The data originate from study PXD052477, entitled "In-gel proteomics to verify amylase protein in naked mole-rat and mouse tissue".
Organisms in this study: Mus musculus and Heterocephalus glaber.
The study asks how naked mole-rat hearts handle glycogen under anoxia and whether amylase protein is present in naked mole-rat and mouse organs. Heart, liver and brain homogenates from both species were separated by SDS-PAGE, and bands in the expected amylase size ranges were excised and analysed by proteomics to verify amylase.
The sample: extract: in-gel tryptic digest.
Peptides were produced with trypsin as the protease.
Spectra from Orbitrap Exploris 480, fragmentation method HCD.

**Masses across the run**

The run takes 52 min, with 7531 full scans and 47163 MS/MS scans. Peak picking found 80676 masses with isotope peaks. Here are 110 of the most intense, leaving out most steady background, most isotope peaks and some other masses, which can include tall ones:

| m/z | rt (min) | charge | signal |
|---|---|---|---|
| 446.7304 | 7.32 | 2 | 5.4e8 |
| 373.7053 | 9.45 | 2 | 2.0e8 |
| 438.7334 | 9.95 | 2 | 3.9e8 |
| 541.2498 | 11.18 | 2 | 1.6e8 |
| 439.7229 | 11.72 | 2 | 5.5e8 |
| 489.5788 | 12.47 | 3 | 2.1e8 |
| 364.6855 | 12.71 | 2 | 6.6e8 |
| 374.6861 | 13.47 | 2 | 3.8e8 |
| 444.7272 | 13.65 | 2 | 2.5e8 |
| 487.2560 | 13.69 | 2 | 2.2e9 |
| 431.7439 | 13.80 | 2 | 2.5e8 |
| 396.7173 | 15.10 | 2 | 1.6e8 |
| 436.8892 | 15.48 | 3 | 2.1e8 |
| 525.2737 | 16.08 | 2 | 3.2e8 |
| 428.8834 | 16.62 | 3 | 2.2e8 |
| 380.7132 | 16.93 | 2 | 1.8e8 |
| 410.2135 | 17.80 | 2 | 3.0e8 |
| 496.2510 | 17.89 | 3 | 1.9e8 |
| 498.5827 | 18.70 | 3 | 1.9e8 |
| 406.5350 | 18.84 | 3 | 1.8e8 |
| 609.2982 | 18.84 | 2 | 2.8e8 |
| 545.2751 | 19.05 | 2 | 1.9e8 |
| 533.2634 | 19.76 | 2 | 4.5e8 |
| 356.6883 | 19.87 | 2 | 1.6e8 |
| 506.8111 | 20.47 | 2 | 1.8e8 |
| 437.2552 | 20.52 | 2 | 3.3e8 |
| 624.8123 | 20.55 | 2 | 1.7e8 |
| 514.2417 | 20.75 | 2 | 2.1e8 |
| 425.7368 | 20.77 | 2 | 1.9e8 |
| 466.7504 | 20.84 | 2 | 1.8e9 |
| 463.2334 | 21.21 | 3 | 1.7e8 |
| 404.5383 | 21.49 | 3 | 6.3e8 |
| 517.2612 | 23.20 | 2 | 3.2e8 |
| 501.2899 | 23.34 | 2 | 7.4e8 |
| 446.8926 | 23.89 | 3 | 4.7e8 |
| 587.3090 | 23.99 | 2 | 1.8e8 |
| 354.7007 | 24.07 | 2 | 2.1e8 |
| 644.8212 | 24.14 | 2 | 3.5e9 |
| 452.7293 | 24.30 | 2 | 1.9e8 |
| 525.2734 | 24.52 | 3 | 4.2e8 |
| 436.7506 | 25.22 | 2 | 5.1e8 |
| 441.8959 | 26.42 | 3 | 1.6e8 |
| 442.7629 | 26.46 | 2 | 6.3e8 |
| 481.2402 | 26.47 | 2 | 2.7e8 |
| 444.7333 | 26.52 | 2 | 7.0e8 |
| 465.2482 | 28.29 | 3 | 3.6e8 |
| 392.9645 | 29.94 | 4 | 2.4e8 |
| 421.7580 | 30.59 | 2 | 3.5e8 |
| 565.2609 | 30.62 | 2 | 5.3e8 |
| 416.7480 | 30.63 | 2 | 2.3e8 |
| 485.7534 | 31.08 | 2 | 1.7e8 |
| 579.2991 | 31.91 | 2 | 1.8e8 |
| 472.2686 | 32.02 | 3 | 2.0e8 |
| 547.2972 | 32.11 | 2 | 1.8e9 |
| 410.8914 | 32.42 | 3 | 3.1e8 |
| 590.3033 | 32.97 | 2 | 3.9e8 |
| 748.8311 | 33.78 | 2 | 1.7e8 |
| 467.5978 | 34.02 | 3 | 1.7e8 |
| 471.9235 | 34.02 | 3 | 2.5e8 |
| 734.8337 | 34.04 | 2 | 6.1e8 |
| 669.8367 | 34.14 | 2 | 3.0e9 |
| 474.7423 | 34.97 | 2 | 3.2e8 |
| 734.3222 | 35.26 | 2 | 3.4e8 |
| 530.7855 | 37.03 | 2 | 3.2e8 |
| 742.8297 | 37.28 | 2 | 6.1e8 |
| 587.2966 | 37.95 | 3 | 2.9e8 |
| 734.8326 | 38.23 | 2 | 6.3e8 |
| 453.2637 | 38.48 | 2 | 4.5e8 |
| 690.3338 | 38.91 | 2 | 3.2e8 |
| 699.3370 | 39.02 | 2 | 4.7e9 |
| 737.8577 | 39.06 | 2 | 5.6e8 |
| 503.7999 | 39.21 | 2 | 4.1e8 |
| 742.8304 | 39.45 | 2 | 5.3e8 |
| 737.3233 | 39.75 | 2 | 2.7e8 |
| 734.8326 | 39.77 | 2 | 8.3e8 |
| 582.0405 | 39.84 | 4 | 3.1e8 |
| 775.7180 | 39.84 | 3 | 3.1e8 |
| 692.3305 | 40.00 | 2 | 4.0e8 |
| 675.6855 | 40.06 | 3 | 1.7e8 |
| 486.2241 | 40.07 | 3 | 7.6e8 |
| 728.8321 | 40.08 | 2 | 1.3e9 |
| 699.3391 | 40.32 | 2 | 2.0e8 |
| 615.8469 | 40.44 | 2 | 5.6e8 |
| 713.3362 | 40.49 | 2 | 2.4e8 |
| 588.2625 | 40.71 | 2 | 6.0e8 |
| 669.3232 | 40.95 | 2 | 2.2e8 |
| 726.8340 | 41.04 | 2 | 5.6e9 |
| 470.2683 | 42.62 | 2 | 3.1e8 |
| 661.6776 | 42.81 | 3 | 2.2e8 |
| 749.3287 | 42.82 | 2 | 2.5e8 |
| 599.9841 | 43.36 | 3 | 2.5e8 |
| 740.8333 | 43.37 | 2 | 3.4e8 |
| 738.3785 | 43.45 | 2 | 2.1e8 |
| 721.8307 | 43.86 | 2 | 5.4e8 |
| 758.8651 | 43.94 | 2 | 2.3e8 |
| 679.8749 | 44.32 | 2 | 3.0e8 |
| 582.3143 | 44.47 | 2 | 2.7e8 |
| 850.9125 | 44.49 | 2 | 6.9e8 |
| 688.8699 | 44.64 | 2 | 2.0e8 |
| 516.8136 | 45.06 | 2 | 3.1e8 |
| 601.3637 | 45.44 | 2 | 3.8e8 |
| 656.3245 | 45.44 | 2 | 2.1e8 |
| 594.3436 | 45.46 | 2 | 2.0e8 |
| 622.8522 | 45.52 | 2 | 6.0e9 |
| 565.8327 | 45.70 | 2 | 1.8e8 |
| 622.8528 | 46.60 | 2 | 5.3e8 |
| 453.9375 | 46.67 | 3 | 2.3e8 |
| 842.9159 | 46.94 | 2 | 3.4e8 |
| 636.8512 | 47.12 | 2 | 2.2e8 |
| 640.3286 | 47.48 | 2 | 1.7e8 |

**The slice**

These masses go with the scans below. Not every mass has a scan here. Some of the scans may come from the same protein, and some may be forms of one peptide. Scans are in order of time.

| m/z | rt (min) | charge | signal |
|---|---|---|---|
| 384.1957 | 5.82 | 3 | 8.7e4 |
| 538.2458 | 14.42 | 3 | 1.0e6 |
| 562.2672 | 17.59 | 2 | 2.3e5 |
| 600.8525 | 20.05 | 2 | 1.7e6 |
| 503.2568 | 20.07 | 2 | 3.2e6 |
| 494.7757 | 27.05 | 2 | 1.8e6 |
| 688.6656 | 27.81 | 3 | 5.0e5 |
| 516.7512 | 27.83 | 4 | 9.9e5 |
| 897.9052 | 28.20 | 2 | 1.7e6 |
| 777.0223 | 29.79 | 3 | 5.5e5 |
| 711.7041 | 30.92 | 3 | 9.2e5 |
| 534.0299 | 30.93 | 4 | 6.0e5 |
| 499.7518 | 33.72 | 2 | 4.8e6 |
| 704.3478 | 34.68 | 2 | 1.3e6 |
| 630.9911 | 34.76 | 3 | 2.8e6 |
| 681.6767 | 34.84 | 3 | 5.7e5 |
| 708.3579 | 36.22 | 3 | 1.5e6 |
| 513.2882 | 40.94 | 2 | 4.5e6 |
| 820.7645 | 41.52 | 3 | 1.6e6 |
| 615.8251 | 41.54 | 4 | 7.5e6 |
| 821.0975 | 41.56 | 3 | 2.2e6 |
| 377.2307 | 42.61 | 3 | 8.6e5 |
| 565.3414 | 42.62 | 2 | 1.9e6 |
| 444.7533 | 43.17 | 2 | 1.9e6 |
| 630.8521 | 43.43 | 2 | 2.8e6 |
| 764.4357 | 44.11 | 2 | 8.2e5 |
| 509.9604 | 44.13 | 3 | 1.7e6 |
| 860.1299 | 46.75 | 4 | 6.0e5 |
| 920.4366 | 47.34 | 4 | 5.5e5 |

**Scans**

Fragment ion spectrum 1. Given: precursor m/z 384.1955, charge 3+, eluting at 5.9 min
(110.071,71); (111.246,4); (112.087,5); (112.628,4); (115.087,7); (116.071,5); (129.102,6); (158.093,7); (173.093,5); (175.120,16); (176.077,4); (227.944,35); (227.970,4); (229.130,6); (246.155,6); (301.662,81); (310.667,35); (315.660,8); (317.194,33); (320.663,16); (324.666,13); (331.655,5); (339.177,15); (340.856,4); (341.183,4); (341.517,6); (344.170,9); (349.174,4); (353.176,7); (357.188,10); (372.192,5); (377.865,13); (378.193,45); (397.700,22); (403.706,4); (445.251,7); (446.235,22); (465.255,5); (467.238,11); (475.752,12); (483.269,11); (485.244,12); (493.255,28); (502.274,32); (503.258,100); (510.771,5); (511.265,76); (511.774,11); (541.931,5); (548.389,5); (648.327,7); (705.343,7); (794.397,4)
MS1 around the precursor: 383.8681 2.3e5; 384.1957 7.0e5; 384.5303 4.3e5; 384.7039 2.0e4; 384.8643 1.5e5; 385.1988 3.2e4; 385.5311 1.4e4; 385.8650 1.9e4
Fragment ions:
175.12: y1 +R
246.16: y2 +A
446.24: y4 +AE
503.26: y5 +G
502.27: y9^2
648.33: b5
324.67: b5^2
705.34: b6 +G
353.18: b6^2
158.09: y1-NH3
229.13: y2-NH3
357.19: y3-H2O
485.24: y5-H2O
372.19: b3-NH3
315.66: b5-H2O^2
344.17: b6-H2O^2
378.19: precursor-H2O^3
112.09: imm. R-NH3
Potential peptides:
- M[Oxidation]LKMQGAEAR, favoured, 70%
- MLKM[Oxidation]QGAEAR, outside chance, 25%
Localization is not certain.
From: Zinc finger protein 502 (GW7_08718, G5B428, Heterocephalus glaber)

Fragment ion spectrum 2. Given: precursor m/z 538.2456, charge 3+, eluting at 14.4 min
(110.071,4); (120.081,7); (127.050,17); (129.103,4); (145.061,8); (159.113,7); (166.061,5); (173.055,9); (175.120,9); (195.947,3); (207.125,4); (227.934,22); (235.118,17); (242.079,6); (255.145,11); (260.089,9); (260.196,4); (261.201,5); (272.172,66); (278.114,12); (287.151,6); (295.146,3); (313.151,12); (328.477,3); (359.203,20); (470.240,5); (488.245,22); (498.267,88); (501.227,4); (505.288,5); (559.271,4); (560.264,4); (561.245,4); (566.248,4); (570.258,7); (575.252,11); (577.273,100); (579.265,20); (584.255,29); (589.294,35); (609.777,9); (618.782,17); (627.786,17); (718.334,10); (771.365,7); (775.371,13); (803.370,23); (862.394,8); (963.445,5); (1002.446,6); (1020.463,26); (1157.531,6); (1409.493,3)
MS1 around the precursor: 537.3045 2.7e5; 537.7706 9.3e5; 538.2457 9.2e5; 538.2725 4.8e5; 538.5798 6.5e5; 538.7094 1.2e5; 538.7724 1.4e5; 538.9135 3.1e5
Fragment ions:
175.12: y1 +R
272.17: y2 +P
359.20: y3 +S
488.25: y4 +E
589.29: y5 +T
295.15: y5^2
718.33: y6 +E
862.39: y8 +GS
963.45: y9 +T
1020.46: y10 +G
1157.53: y11 +H
579.27: y11^2
627.79: y12^2 +P
173.06: b2 +GD
260.09: b3 +S
255.15: y2-NH3
470.24: y4-H2O
1002.45: y10-H2O
570.26: y11-H2O^2
618.78: y12-H2O^2
242.08: b3-H2O
575.25: b6-H2O
145.06: a2
207.13: internal PH-CO
235.12: internal PH
110.07: imm. H
Potential peptides:
- GDSVPHGTGSETESPR, secure, 99%
From: Fibrinogen alpha chain (Fga, A0AAX6Q9Q5, Heterocephalus glaber)
Likely also present: FRGTDPEPR (2+, m/z 537.77): y4 498.27, b5 577.27, y7 771.37, b7 803.37

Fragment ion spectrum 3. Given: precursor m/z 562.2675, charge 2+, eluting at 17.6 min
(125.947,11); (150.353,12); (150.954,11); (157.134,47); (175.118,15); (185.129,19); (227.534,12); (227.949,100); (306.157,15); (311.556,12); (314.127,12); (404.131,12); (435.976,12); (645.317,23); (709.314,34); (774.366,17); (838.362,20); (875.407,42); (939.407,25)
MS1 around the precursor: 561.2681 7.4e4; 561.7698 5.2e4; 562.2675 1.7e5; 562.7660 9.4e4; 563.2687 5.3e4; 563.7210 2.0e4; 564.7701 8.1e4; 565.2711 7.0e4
Fragment ions:
175.12: y1 +R
306.16: y2 +M
709.31: y5 +M[Oxidation]QQ
838.36: y6 +E
939.41: y7 +T
185.13: b2 +AL
645.32: y5-CH4SO
875.41: y7-CH4SO
157.13: a2
Potential peptides:
- ALTEM[Oxidation]QQMR, favoured, 75%
- ALTEMQQM[Oxidation]R, outside chance, 20%
Localization is not certain.
From: Fibrinogen alpha chain (Fga, A0AAX6Q9Q5, Heterocephalus glaber)

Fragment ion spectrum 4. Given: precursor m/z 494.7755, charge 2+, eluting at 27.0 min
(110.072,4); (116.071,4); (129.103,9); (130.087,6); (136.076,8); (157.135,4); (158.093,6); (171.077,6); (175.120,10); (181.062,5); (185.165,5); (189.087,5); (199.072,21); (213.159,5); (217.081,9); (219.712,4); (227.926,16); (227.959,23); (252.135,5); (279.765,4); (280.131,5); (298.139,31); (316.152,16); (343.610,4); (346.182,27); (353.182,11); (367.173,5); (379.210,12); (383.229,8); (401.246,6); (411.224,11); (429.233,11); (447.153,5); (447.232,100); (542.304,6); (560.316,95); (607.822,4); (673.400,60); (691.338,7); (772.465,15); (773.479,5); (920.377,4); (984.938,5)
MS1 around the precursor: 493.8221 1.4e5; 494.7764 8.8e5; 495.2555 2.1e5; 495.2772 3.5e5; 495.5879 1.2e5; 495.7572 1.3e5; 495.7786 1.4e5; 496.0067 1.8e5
Fragment ions:
175.12: y1 +R
346.18: y4 +GGG
447.23: y5 +T
560.32: y6 +I
673.40: y7 +L
772.47: y8 +V
217.08: b2 +ES
316.15: b3 +V
429.23: b4 +L
158.09: y1-NH3
542.30: y6-H2O
199.07: b2-H2O
298.14: b3-H2O
411.22: b4-H2O
189.09: a2
185.17: internal VL-CO
213.16: internal VL
Potential peptides:
- ESVLITGGGR, secure, 99%
From: Short-chain dehydrogenase/reductase 3 (Dhrs3, O88876, Mus musculus)

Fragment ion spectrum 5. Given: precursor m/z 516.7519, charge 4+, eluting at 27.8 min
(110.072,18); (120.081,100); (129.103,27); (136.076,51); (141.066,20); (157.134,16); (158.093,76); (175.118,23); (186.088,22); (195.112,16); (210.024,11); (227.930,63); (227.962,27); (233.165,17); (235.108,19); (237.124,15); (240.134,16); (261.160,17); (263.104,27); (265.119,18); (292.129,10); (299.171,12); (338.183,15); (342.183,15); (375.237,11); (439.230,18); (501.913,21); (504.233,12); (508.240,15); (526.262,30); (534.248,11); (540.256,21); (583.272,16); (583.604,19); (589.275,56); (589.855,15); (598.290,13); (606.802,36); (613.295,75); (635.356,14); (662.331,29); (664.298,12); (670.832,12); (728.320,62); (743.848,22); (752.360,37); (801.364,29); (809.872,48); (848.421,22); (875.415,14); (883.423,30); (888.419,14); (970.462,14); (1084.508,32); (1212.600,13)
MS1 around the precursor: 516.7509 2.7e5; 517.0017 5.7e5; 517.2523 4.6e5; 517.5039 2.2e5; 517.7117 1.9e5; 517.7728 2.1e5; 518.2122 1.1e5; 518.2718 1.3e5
Fragment ions:
175.12: y1 +R
338.18: y2 +Y
439.23: y3 +T
526.26: y4 +S
613.30: y5 +S
728.32: y6 +D
970.46: y8 +NK
1084.51: y9 +N
1212.60: y10 +K
606.80: y10^2
670.83: y11^2 +Q
752.36: y12^2 +Y
501.91: y12^3
809.87: y13^2 +D
540.26: y13^3
883.42: y14^2 +F
589.28: y14^3
186.09: b2 +NA
299.17: b3 +L
534.25: y9-NH3^2
598.29: y10-NH3^2
743.85: y12-NH3^2
801.36: y13-NH3^2
158.09: a2
233.17: internal LF-CO
235.11: internal FD-CO
237.12: internal TY-CO
261.16: internal LF
263.10: internal FD
265.12: internal TY
292.13: internal YQ
120.08: imm. F
136.08: imm. Y
Potential peptides:
- NALFDYQKNNKDSSTYR, secure, 99%
From: Fibrinogen alpha chain (Fga, A0AAX6Q9Q5, Heterocephalus glaber)

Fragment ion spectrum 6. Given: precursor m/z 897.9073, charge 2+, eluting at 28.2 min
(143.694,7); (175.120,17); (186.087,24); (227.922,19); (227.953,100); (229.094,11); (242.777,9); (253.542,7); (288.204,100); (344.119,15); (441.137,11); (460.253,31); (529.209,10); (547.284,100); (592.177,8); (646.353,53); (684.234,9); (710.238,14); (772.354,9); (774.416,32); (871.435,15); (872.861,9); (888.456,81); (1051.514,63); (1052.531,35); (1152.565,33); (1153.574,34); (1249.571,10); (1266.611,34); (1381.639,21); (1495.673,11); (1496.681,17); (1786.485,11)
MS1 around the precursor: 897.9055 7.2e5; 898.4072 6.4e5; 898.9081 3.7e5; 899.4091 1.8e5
Fragment ions:
175.12: y1 +R
288.20: y2 +L
460.25: y4 +GD
547.28: y5 +S
646.35: y6 +V
774.42: y7 +Q
888.46: y8 +N
1051.51: y9 +Y
1152.57: y10 +T
1266.61: y11 +N
1381.64: y12 +D
1495.67: y13 +N
186.09: b2 +AN
871.44: y8-NH3
229.09: internal NN
344.12: internal NND
1153.57: y10 iso1
1496.68: y13 iso1
Potential peptides:
- ANNNDNTYNQVSGDLR, secure, 99%
From: Fibrinogen alpha chain (Fga, A0AAX6Q9Q5, Heterocephalus glaber)

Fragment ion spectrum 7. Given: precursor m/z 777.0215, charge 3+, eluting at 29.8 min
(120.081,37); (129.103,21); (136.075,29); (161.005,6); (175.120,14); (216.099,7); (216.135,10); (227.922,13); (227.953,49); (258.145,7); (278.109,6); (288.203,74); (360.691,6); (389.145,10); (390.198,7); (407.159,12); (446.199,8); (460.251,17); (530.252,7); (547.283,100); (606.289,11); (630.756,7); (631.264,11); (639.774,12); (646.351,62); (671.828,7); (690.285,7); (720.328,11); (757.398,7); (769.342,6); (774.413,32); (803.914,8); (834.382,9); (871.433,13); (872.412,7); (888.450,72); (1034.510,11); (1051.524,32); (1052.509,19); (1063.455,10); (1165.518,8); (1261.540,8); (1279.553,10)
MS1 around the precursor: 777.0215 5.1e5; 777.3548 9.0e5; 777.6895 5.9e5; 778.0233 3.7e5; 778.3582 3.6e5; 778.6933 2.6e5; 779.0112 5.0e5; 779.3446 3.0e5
Against scan 6, the neutral mass is about 534.24 Da heavier. Shared peaks include scan 6's y1, y2, y4, y5, y6, y7, y8 and y9. Shifted by that mass: scan 6's b2 to 720.33 (b7 here).
Fragment ions:
175.12: y1 +R
288.20: y2 +L
460.25: y4 +GD
547.28: y5 +S
646.35: y6 +V
774.41: y7 +Q
888.45: y8 +N
1051.52: y9 +Y
407.16: b4
606.29: b6 +KA
720.33: b7 +N
834.38: b8 +N
1063.46: b10 +ND
639.77: b12^2 +NT
530.25: y5-NH3
757.40: y7-NH3
871.43: y8-NH3
1034.51: y9-NH3
389.15: b4-H2O
630.76: b12-H2O^2
631.26: b12-NH3^2
216.10: internal NT
216.14: internal SK
120.08: imm. F
136.08: imm. Y
Potential peptides:
- GDFSKANNNDNTYNQVSGDLR, secure, 99%
From: Fibrinogen alpha chain (Fga, A0AAX6Q9Q5, Heterocephalus glaber)

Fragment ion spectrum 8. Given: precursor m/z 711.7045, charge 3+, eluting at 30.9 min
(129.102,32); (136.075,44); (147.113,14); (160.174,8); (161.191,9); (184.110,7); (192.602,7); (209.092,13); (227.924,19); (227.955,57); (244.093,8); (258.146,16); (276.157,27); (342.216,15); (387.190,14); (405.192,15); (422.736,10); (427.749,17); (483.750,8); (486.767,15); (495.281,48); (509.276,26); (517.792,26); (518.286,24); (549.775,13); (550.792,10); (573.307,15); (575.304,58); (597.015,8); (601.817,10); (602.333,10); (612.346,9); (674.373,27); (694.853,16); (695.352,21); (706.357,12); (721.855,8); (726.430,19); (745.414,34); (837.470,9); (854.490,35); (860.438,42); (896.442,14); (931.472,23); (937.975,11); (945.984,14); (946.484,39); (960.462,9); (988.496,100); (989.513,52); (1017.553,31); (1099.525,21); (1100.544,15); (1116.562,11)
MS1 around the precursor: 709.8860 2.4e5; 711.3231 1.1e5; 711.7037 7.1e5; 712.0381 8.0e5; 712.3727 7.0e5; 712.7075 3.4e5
Fragment ions:
147.11: y1 +K
276.16: y2 +E
405.19: y3 +E
518.29: y4 +L
575.30: y5 +G
674.37: y6 +V
745.41: y7 +A
860.44: y8 +D
931.47: y9 +A
988.50: y10 +G
1116.56: y11 +Q
896.44: y16^2
945.98: y17^2 +V
342.22: b3 +NKV
726.43: b6 +RID
854.49: b7 +Q
427.75: b7^2
1017.55: b8 +Y
509.28: b8^2
573.31: b9^2 +Q
601.82: b10^2 +G
694.85: b12^2 +AD
129.10: y1-H2O
258.15: y2-H2O
387.19: y3-H2O
1099.53: y11-NH3
549.78: y11-H2O^2
837.47: b7-NH3
721.86: b13-NH3^2
244.09: internal DQ
136.08: imm. Y
695.35: b12^2 iso1
Potential peptides:
- NKVRIDQYQGADAVGLEEK, secure, 99%
From: Thioredoxin-like protein 1 (Txnl1, Q8CDN6, Mus musculus)

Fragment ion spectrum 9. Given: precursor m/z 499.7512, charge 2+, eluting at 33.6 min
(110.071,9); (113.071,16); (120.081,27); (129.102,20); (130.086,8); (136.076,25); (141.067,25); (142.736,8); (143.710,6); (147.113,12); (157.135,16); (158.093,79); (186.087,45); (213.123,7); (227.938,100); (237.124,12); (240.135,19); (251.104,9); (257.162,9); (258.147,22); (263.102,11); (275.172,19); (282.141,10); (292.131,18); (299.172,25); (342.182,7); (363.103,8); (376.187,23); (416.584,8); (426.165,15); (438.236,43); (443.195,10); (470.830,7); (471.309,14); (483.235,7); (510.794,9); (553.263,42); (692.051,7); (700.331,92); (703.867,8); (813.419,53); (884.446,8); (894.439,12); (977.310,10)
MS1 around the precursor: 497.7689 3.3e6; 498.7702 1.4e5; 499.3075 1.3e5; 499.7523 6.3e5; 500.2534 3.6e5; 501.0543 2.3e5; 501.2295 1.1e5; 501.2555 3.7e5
Against scan 5, this peptide measures about 1065.49 Da lighter. Recurring here: scan 5's b2 and b3. Moved by the same mass: that scan's y10 to 147.11 (y1 here).
Fragment ions:
147.11: y1 +K
275.17: y2 +Q
438.24: y3 +Y
553.26: y4 +D
700.33: y5 +F
813.42: y6 +L
884.45: y7 +A
186.09: b2 +NA
299.17: b3 +L
129.10: y1-H2O
130.09: y1-NH3
257.16: y2-H2O
258.15: y2-NH3
158.09: a2
263.10: internal FD
292.13: internal YQ
376.19: internal LFD
426.17: internal FDY
120.08: imm. F
136.08: imm. Y
Potential peptides:
- NALFDYQK, secure, 99%
From: Fibrinogen alpha chain (Fga, A0AAX6Q9Q5, Heterocephalus glaber)

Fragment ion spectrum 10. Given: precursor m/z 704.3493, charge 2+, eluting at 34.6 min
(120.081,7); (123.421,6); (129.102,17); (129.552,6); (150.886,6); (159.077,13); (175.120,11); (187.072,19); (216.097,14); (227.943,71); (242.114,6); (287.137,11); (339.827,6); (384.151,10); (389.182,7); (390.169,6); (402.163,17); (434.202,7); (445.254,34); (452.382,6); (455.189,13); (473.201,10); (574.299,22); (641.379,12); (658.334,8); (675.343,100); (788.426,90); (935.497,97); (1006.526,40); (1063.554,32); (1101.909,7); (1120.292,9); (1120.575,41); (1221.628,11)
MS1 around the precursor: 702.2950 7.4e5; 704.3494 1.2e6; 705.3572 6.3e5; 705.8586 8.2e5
Fragment ions:
175.12: y1 +R
445.25: y5
574.30: y6 +E
675.34: y7 +T
788.43: y8 +L
935.50: y9 +F
1006.53: y10 +A
1063.55: y11 +G
1120.58: y12 +G
1221.63: y13 +T
187.07: b2 +AD
402.16: b5 +TGG
473.20: b6 +A
384.15: b5-H2O
455.19: b6-H2O
159.08: a2
216.10: internal TGG
287.14: internal TGGA
120.08: imm. F
Potential peptides:
- ADTGGAFLTEGGGVR, secure, 99%
From: Fibrinogen alpha chain (Fga, A0AAX6Q9Q5, Heterocephalus glaber)

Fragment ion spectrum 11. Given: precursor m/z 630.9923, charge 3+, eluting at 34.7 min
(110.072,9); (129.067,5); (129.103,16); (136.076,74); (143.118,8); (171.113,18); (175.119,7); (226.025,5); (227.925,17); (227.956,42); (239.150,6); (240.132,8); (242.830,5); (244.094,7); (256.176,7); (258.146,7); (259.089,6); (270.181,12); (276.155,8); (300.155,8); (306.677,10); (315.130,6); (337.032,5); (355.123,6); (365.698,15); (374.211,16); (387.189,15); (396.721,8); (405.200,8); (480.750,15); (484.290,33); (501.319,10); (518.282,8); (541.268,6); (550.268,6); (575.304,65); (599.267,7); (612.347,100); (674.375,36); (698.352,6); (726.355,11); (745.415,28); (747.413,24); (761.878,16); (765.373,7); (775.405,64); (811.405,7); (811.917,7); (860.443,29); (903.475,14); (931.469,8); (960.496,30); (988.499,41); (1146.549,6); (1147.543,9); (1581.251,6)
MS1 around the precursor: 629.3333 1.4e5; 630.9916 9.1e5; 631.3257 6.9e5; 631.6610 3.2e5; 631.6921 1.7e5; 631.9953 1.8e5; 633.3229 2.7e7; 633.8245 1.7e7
Against scan 8, this peptide measures about 242.14 Da lighter. The peaks in common include that scan's y3, y4, y5, y6, y7, y8, y9 and y10. Moved by the same mass, divided by the ion's charge: scan 8's b6 to 484.29 (b4 here), b7 to 612.35 (b5 here), b7^2 to 306.68 (b5^2 here), b8 to 775.41 (b6 here), b10^2 to 480.75 (b8^2 here).
Fragment ions:
276.16: y2 +EK
405.20: y3 +E
518.28: y4 +L
575.30: y5 +G
674.38: y6 +V
745.42: y7 +A
860.44: y8 +D
931.47: y9 +A
988.50: y10 +G
256.18: b2 +VR
484.29: b4 +ID
612.35: b5 +Q
306.68: b5^2
775.41: b6 +Y
903.48: b7 +Q
960.50: b8 +G
480.75: b8^2
1146.55: b10 +AD
129.10: y1-H2O
258.15: y2-H2O
387.19: y3-H2O
550.27: y11-NH3^2
239.15: b2-NH3
747.41: a6
129.07: internal GA
143.12: internal AV-CO
171.11: internal AV
244.09: internal DQ
270.18: internal VGL
300.16: internal GLE
315.13: internal GADA
136.08: imm. Y
Potential peptides:
- VRIDQYQGADAVGLEEK, secure, 99%
From: Thioredoxin-like protein 1 (Txnl1, Q8CDN6, Mus musculus)

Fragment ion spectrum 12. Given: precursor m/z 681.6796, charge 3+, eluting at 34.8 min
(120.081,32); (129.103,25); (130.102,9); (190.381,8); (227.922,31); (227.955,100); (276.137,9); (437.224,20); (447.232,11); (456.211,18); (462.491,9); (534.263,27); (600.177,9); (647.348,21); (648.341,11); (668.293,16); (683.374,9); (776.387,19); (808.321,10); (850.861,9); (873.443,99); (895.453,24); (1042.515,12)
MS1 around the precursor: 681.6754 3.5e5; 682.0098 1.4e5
Fragment ions:
447.23: y5
534.26: y6 +S
647.35: y7 +L
776.39: y8 +E
873.44: y9 +P
437.22: y9^2
683.37: b7
895.45: b9 +PD
1042.52: b10 +F
276.14: internal FQ
456.21: internal PVGSD
120.08: imm. F
Potential peptides:
- VKPVGSDPDFQPELSGAGSR, probable, 90%
From: Thioredoxin-like protein 1 (Txnl1, Q8CDN6, Mus musculus)

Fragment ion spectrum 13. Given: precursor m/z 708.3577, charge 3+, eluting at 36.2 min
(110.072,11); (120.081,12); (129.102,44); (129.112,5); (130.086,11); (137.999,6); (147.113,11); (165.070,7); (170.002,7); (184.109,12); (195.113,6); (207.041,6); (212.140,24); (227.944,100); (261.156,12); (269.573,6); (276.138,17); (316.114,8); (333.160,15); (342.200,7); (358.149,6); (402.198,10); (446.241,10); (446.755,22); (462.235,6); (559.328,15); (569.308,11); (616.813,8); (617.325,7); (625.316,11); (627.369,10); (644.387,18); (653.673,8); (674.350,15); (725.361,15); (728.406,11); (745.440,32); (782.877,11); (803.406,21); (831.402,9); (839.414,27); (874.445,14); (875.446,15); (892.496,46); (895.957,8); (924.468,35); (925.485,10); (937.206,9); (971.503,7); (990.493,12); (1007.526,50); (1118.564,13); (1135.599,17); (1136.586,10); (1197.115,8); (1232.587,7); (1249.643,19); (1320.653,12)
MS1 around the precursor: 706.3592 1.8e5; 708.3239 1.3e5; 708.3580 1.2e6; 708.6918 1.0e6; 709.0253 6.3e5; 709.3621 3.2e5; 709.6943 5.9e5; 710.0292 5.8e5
Fragment ions:
147.11: y1 +K
261.16: y2 +N
644.39: y5 +NRI
745.44: y6 +T
892.50: y7 +F
446.76: y7^2
1007.53: y8 +D
1135.60: y9 +Q
1249.64: y10 +N
625.32: y10^2
1320.65: y11 +A
725.36: y12^2 +E
782.88: y13^2 +D
839.41: y14^2 +I
895.96: y15^2 +L
924.47: y16^2 +G
276.14: b2 +M[Oxidation]K
333.16: b3 +G
446.24: b4 +L
559.33: b5 +I
674.35: b6 +D
803.41: b7 +E
402.20: b7^2
874.45: b8 +A
129.10: y1-H2O
130.09: y1-NH3
627.37: y5-NH3
728.41: y6-NH3
990.49: y8-NH3
1118.56: y9-NH3
1232.59: y10-NH3
616.81: y10-NH3^2
212.14: b2-CH4SO
316.11: internal DEA
342.20: internal LID
120.08: imm. F
129.11: imm. R
875.45: b8 iso1
Potential peptides:
- M[Oxidation]KGLIDEANQDFTNRINK, secure, 99%
From: Fibrinogen alpha chain (Fga, A0AAX6Q9Q5, Heterocephalus glaber)

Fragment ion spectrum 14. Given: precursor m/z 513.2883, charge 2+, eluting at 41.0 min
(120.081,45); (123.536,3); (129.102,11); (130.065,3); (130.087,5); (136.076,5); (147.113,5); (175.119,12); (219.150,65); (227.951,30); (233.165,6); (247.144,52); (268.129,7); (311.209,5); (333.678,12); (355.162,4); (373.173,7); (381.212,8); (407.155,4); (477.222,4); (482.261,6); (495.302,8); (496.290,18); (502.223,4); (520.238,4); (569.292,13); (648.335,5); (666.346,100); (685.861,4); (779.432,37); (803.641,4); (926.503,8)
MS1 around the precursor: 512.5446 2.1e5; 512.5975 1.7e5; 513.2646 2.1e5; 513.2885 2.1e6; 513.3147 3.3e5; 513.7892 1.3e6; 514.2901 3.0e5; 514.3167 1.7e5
Fragment ions:
147.11: y1 +K
381.21: y3 +SF
482.26: y4 +T
569.29: y5 +S
666.35: y6 +P
333.68: y6^2
779.43: y7 +L
926.50: y8 +F
247.14: b2 +VF
129.10: y1-H2O
130.09: y1-NH3
648.34: y6-H2O
219.15: a2
373.17: internal PSTS
520.24: internal PSTSF
120.08: imm. F
Potential peptides:
- VFLPSTSFK, secure, 99%
From: Fibrinogen alpha chain (Fga, A0AAX6Q9Q5, Heterocephalus glaber)

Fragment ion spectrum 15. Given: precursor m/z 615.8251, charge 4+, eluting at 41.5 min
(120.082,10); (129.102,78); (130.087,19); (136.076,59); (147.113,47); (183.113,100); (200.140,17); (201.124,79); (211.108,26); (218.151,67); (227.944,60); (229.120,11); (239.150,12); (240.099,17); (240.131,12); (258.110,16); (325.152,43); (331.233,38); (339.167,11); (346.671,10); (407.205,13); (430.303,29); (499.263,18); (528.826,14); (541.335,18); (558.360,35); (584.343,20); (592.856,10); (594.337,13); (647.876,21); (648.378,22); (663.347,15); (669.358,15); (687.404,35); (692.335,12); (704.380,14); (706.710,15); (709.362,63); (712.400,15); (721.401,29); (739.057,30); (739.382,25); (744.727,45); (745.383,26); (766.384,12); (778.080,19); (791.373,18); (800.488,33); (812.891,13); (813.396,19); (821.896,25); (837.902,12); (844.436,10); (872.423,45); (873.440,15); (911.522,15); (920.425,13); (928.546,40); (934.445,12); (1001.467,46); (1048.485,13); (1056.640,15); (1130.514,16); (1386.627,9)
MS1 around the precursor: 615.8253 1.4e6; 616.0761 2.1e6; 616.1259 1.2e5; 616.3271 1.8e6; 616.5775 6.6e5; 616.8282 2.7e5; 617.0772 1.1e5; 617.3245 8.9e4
Fragment ions:
147.11: y1 +K
218.15: y2 +A
331.23: y3 +I
430.30: y4 +V
558.36: y5 +Q
687.40: y6 +E
800.49: y7 +L
928.55: y8 +Q
1056.64: y9 +K
528.83: y9^2
592.86: y10^2 +Q
721.40: y12^2 +EQ
706.71: y17^3
744.73: y18^3 +N
229.12: b2 +EV
129.10: y1-H2O
130.09: y1-NH3
200.14: y2-H2O
541.34: y5-NH3
911.52: y8-NH3
584.34: y10-NH3^2
647.88: y11-H2O^2
648.38: y11-NH3^2
712.40: y12-H2O^2
211.11: b2-H2O
325.15: b3-H2O
594.34: b5-H2O
709.36: b6-H2O
872.42: b7-H2O
1001.47: b8-H2O
1130.51: b9-H2O
1386.63: b11-H2O
821.90: b13-H2O^2
201.12: a2
240.10: internal EQ-H2O
258.11: internal EQ
499.26: internal NLRD
136.08: imm. Y
Potential peptides:
- EVNLRDYEEQQKQLEQVIAK, secure, 99%
From: Fibrinogen alpha chain (Fga, A0AAX6Q9Q5, Heterocephalus glaber)

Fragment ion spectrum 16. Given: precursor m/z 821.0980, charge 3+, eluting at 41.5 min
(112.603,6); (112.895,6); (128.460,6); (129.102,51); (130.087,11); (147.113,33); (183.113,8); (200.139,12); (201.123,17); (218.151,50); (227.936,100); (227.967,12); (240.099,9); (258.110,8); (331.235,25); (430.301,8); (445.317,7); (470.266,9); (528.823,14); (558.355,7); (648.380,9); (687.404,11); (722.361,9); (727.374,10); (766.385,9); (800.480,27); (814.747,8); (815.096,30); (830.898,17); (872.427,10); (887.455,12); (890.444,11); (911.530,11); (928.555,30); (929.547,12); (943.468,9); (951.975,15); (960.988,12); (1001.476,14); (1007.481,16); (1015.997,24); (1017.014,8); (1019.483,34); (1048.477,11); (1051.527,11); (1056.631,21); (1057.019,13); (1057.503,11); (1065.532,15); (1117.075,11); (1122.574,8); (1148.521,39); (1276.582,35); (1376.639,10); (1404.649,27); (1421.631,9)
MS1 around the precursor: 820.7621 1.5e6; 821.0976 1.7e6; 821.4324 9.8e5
Fragment ions:
147.11: y1 +K
218.15: y2 +A
331.24: y3 +I
430.30: y4 +V
558.36: y5 +Q
687.40: y6 +E
800.48: y7 +L
928.56: y8 +Q
1056.63: y9 +K
528.82: y9^2
727.37: b6
890.44: b7 +Y
1019.48: b8 +E
1148.52: b9 +E
1276.58: b10 +Q
1404.65: b11 +Q
830.90: b13^2 +KQ
887.46: b14^2 +L
951.98: b15^2 +E
1016.00: b16^2 +Q
1065.53: b17^2 +V
129.10: y1-H2O
130.09: y1-NH3
200.14: y2-H2O
911.53: y8-NH3
648.38: y11-NH3^2
872.43: b7-H2O
1001.48: b8-H2O
943.47: b15-NH3^2
1007.48: b16-NH3^2
1057.02: b17-NH3^2
201.12: a2
1376.64: a11
814.75: precursor-H2O^3
815.10: precursor-NH3^3
240.10: internal EQ-H2O
258.11: internal EQ
Potential peptides:
- EVNLRDYEEQQKQLEQVIAK selected as M+1, secure, 99%
From: Fibrinogen alpha chain (Fga, A0AAX6Q9Q5, Heterocephalus glaber)

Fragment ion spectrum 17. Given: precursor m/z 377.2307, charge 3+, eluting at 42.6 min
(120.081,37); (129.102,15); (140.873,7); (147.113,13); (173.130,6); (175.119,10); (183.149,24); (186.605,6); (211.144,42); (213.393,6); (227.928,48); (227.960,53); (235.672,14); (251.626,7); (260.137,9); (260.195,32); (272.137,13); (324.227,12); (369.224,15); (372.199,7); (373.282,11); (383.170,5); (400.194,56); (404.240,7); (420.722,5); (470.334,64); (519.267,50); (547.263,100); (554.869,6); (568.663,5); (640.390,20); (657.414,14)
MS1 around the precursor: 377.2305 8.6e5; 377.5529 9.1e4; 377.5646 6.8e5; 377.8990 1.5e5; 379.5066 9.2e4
Fragment ions:
147.11: y1 +K
260.20: y2 +I
373.28: y3 +L
470.33: y4 +P
235.67: y4^2
272.14: b2 +DR
400.19: b3 +Q
547.26: b4 +F
129.10: y1-H2O
383.17: b3-NH3
372.20: a3
519.27: a4
183.15: internal LP-CO
211.14: internal LP
324.23: internal LPL
120.08: imm. F
Potential peptides:
- DRQFLPLIK, secure, 99%
From: Fibrinogen alpha chain (Fga, A0AAX6Q9Q5, Heterocephalus glaber)

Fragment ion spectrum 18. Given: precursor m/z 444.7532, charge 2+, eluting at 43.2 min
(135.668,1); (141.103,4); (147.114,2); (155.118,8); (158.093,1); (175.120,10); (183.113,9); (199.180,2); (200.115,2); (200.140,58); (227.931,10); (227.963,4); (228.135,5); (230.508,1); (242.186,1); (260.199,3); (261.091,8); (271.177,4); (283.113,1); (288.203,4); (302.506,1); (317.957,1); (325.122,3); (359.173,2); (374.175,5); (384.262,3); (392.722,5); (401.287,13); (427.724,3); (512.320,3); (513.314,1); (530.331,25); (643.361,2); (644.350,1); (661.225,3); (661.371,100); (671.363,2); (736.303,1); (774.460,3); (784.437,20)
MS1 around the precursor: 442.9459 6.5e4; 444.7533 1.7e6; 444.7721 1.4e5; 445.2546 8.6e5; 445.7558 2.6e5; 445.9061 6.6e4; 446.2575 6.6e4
Fragment ions:
175.12: y1 +R
288.20: y2 +L
401.29: y3 +I
530.33: y4 +E
661.37: y5 +M
774.46: y6 +I
228.14: b2 +NI
359.17: b3 +M
158.09: y1-NH3
271.18: y2-NH3
384.26: y3-NH3
512.32: y4-H2O
643.36: y5-H2O
644.35: y5-NH3
200.14: a2
261.09: internal ME
374.18: internal IME
Potential peptides:
- NIMEILR, secure, 99%
From: Fibrinogen alpha chain (Fga, A0AAX6Q9Q5, Heterocephalus glaber)

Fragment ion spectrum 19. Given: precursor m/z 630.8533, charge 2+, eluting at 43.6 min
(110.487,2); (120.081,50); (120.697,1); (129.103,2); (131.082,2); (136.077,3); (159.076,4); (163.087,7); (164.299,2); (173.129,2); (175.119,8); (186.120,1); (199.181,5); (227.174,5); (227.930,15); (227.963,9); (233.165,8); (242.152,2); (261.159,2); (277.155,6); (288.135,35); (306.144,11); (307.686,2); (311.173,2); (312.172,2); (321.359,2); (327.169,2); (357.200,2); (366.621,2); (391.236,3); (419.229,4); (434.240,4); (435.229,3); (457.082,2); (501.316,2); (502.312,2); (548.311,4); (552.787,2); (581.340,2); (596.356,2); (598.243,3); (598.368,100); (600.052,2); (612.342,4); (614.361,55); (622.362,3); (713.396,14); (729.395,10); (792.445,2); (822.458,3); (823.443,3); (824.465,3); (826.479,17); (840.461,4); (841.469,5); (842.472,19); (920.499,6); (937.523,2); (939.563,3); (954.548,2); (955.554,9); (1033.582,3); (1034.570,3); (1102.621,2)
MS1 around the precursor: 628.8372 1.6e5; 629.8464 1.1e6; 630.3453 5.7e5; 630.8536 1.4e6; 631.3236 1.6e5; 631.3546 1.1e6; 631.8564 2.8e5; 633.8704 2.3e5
Fragment ions: -
Potential peptides: no peptide assigned

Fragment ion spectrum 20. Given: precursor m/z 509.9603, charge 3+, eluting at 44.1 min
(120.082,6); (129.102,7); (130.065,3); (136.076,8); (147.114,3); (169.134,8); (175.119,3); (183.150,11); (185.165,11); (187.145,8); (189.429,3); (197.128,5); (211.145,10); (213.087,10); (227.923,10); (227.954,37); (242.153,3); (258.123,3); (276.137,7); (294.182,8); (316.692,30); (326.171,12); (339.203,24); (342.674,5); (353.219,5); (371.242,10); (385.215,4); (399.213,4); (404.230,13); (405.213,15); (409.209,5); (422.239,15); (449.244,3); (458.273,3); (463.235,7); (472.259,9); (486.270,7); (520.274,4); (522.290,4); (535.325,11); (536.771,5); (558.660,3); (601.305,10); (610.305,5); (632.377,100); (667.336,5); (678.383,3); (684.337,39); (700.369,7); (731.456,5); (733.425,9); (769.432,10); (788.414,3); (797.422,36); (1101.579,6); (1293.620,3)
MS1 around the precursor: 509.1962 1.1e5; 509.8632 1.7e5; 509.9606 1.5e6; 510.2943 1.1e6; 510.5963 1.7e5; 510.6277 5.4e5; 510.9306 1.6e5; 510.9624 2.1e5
Fragment ions:
147.11: y1 +K
294.18: y2 +F
422.24: y3 +Q
535.33: y4 +I
632.38: y5 +P
316.69: y5^2
276.14: b2 +M[Oxidation]K
472.26: b4 +PV
684.34: b6 +PD
342.67: b6^2
797.42: b7 +L
399.21: b7^2
129.10: y1-H2O
404.23: y3-H2O
405.21: y3-NH3
258.12: b2-H2O
733.43: b7-CH4SO
769.43: a7
169.13: internal PV-CO
183.15: internal PI-CO
197.13: internal PV
211.15: internal PI
213.09: internal PD
326.17: internal PDL
339.20: internal PIQ
409.21: internal PVPD
486.27: internal PIQF
522.29: internal PVPDL
120.08: imm. F
Potential peptides:
- M[Oxidation]KPVPDLVPIQFK, secure, 99%
From: Fibrinogen alpha chain (Fga, A0AAX6Q9Q5, Heterocephalus glaber)

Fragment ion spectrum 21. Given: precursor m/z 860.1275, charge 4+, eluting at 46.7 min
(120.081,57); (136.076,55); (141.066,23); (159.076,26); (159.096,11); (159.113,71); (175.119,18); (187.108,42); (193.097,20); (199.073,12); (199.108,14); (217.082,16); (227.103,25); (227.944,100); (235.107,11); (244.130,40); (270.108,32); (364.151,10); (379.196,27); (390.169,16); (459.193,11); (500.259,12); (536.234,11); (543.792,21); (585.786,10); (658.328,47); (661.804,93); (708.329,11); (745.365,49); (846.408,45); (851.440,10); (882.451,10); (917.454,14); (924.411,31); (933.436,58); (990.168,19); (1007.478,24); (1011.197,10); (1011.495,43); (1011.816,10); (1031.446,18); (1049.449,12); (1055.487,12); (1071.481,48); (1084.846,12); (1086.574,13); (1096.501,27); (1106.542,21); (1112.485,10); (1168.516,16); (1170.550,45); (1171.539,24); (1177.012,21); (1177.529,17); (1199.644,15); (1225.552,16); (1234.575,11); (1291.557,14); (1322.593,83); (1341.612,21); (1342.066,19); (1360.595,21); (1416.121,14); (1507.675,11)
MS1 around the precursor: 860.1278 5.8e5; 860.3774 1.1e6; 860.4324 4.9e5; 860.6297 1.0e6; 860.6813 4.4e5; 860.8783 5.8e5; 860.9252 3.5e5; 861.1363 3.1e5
Fragment ions:
175.12: y1 +R
500.26: y4 +TSH
658.33: y6 +GT
745.37: y7 +S
846.41: y8 +T
933.44: y9 +S
1096.50: y10 +Y
1225.55: y11 +E
1322.59: y12 +P
661.80: y12^2
1112.49: y21^2
1177.01: y22^2 +E
1341.61: y25^2 +TDI
159.08: b2 +GT
1168.52: y22-NH3^2
141.07: b2-H2O
270.11: b3-H2O
1049.45: b20-H2O^2
199.07: internal ES-H2O
199.11: internal PE-CO
217.08: internal ES
227.10: internal PE
235.11: internal SF
364.15: internal FTD
390.17: internal PEY
120.08: imm. F
136.08: imm. Y
Potential peptides:
- GTESSFFTDIEDSGSHTFGIPEYSTSGTTSHR, probable, 90%
From: Fibrinogen alpha chain (Fga, A0AAX6Q9Q5, Heterocephalus glaber)
Likely also present: SVGYPC[Carbamidomethyl]LLRPSYVLSGSAM[Oxidation]NVVFSEEEM[Oxidation]KR (4+, m/z 860.17): b2 187.11, b3 244.13, y7 924.41, y8 1071.48, y9 1170.55

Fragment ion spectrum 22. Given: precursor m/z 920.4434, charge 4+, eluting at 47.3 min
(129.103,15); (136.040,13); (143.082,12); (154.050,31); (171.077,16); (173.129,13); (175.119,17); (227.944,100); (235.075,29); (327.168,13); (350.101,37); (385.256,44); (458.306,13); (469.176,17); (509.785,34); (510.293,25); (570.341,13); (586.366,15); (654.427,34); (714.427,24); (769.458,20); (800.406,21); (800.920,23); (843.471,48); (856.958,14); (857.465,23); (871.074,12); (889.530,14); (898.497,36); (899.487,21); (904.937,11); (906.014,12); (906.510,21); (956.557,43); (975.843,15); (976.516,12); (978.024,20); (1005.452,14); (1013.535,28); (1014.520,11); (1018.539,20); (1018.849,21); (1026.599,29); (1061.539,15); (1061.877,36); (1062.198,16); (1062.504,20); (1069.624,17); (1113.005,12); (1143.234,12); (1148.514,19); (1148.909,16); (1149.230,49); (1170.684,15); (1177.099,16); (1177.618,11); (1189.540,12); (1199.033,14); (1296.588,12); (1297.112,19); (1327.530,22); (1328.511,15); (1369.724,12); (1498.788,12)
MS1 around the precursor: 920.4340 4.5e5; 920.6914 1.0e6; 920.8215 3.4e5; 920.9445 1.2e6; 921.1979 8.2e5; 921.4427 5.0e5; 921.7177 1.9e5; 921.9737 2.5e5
Fragment ions:
175.12: y1 +R
385.26: y3 +PL
654.43: y6 +GIV
769.46: y7 +D
898.50: y8 +E
1026.60: y9 +K
570.34: y10^2 +I
1369.72: y12 +DD
1498.79: y13 +E
800.41: y14^2 +T
856.96: y15^2 +L
978.02: y17^2 +LE
1013.54: y18^2 +A
1061.54: y28^3
1148.91: y30^3 +DF
235.08: b2 +SM[Oxidation]
350.10: b3 +D
1327.53: b11
171.08: b2-CH4SO
327.17: internal PTQ
857.47: y15^2 iso1
1061.88: y28^3 iso1
Potential peptides:
- SM[Oxidation]DFEEAERSEPTQALELTEDDIKEDGIVPLR, secure, 99%
From: Thioredoxin-like protein 1 (Txnl1, Q8CDN6, Mus musculus)

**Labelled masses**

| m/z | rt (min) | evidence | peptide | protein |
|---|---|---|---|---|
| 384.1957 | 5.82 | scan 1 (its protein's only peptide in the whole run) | M[Oxidation]LKMQGAEAR (site uncertain) | Zinc finger protein 502 (G5B428) (rests on one peptide) |
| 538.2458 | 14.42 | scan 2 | GDSVPHGTGSETESPR | Fga |
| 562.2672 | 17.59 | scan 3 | ALTEM[Oxidation]QQMR (site uncertain) | Fga |
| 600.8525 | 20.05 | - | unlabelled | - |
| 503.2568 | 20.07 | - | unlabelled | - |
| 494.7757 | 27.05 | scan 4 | ESVLITGGGR | Dhrs3 |
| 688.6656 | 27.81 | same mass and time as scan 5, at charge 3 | NALFDYQKNNKDSSTYR | Fga |
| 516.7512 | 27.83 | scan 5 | NALFDYQKNNKDSSTYR | Fga |
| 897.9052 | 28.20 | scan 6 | ANNNDNTYNQVSGDLR | Fga |
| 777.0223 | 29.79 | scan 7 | GDFSKANNNDNTYNQVSGDLR | Fga |
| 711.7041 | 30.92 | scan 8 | NKVRIDQYQGADAVGLEEK | Txnl1 |
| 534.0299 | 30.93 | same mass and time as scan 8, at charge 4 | NKVRIDQYQGADAVGLEEK | Txnl1 |
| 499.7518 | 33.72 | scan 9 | NALFDYQK | Fga |
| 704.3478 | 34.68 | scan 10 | ADTGGAFLTEGGGVR | Fga |
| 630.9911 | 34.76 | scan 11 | VRIDQYQGADAVGLEEK | Txnl1 |
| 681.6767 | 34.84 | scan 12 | VKPVGSDPDFQPELSGAGSR | Txnl1 |
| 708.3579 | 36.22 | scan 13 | M[Oxidation]KGLIDEANQDFTNRINK | Fga |
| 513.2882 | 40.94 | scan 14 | VFLPSTSFK | Fga |
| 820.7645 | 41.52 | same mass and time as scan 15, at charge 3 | EVNLRDYEEQQKQLEQVIAK | Fga |
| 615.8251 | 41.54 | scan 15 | EVNLRDYEEQQKQLEQVIAK | Fga |
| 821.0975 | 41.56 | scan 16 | EVNLRDYEEQQKQLEQVIAK selected as M+1 | Fga |
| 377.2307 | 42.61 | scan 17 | DRQFLPLIK | Fga |
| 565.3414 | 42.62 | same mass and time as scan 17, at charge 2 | DRQFLPLIK | Fga |
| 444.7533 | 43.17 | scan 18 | NIMEILR | Fga |
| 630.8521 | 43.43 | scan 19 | unlabelled | - |
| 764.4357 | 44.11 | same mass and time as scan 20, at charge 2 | M[Oxidation]KPVPDLVPIQFK | Fga |
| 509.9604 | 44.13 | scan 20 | M[Oxidation]KPVPDLVPIQFK | Fga |
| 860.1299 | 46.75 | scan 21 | GTESSFFTDIEDSGSHTFGIPEYSTSGTTSHR | Fga |
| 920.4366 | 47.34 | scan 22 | SM[Oxidation]DFEEAERSEPTQALELTEDDIKEDGIVPLR | Txnl1 |

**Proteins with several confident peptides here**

- Scans 2, 3, 5, 6, 7, 9, 10, 13, 14, 15, 16, 17, 18, 20 and 21: 14 peptides of Fibrinogen alpha chain (Fga, A0AAX6Q9Q5, Heterocephalus glaber). These scans cover residues 20-34, 69-86, 89-133, 189-208, 215-236, 248-256, 270-285, 477-485 and 495-526 of its 816 residues.
- Scans 8, 11, 12 and 22: 4 peptides of Thioredoxin-like protein 1 (Txnl1, Q8CDN6, Mus musculus). These scans cover residues 4-23, 84-102 and 203-234 of its 289 residues.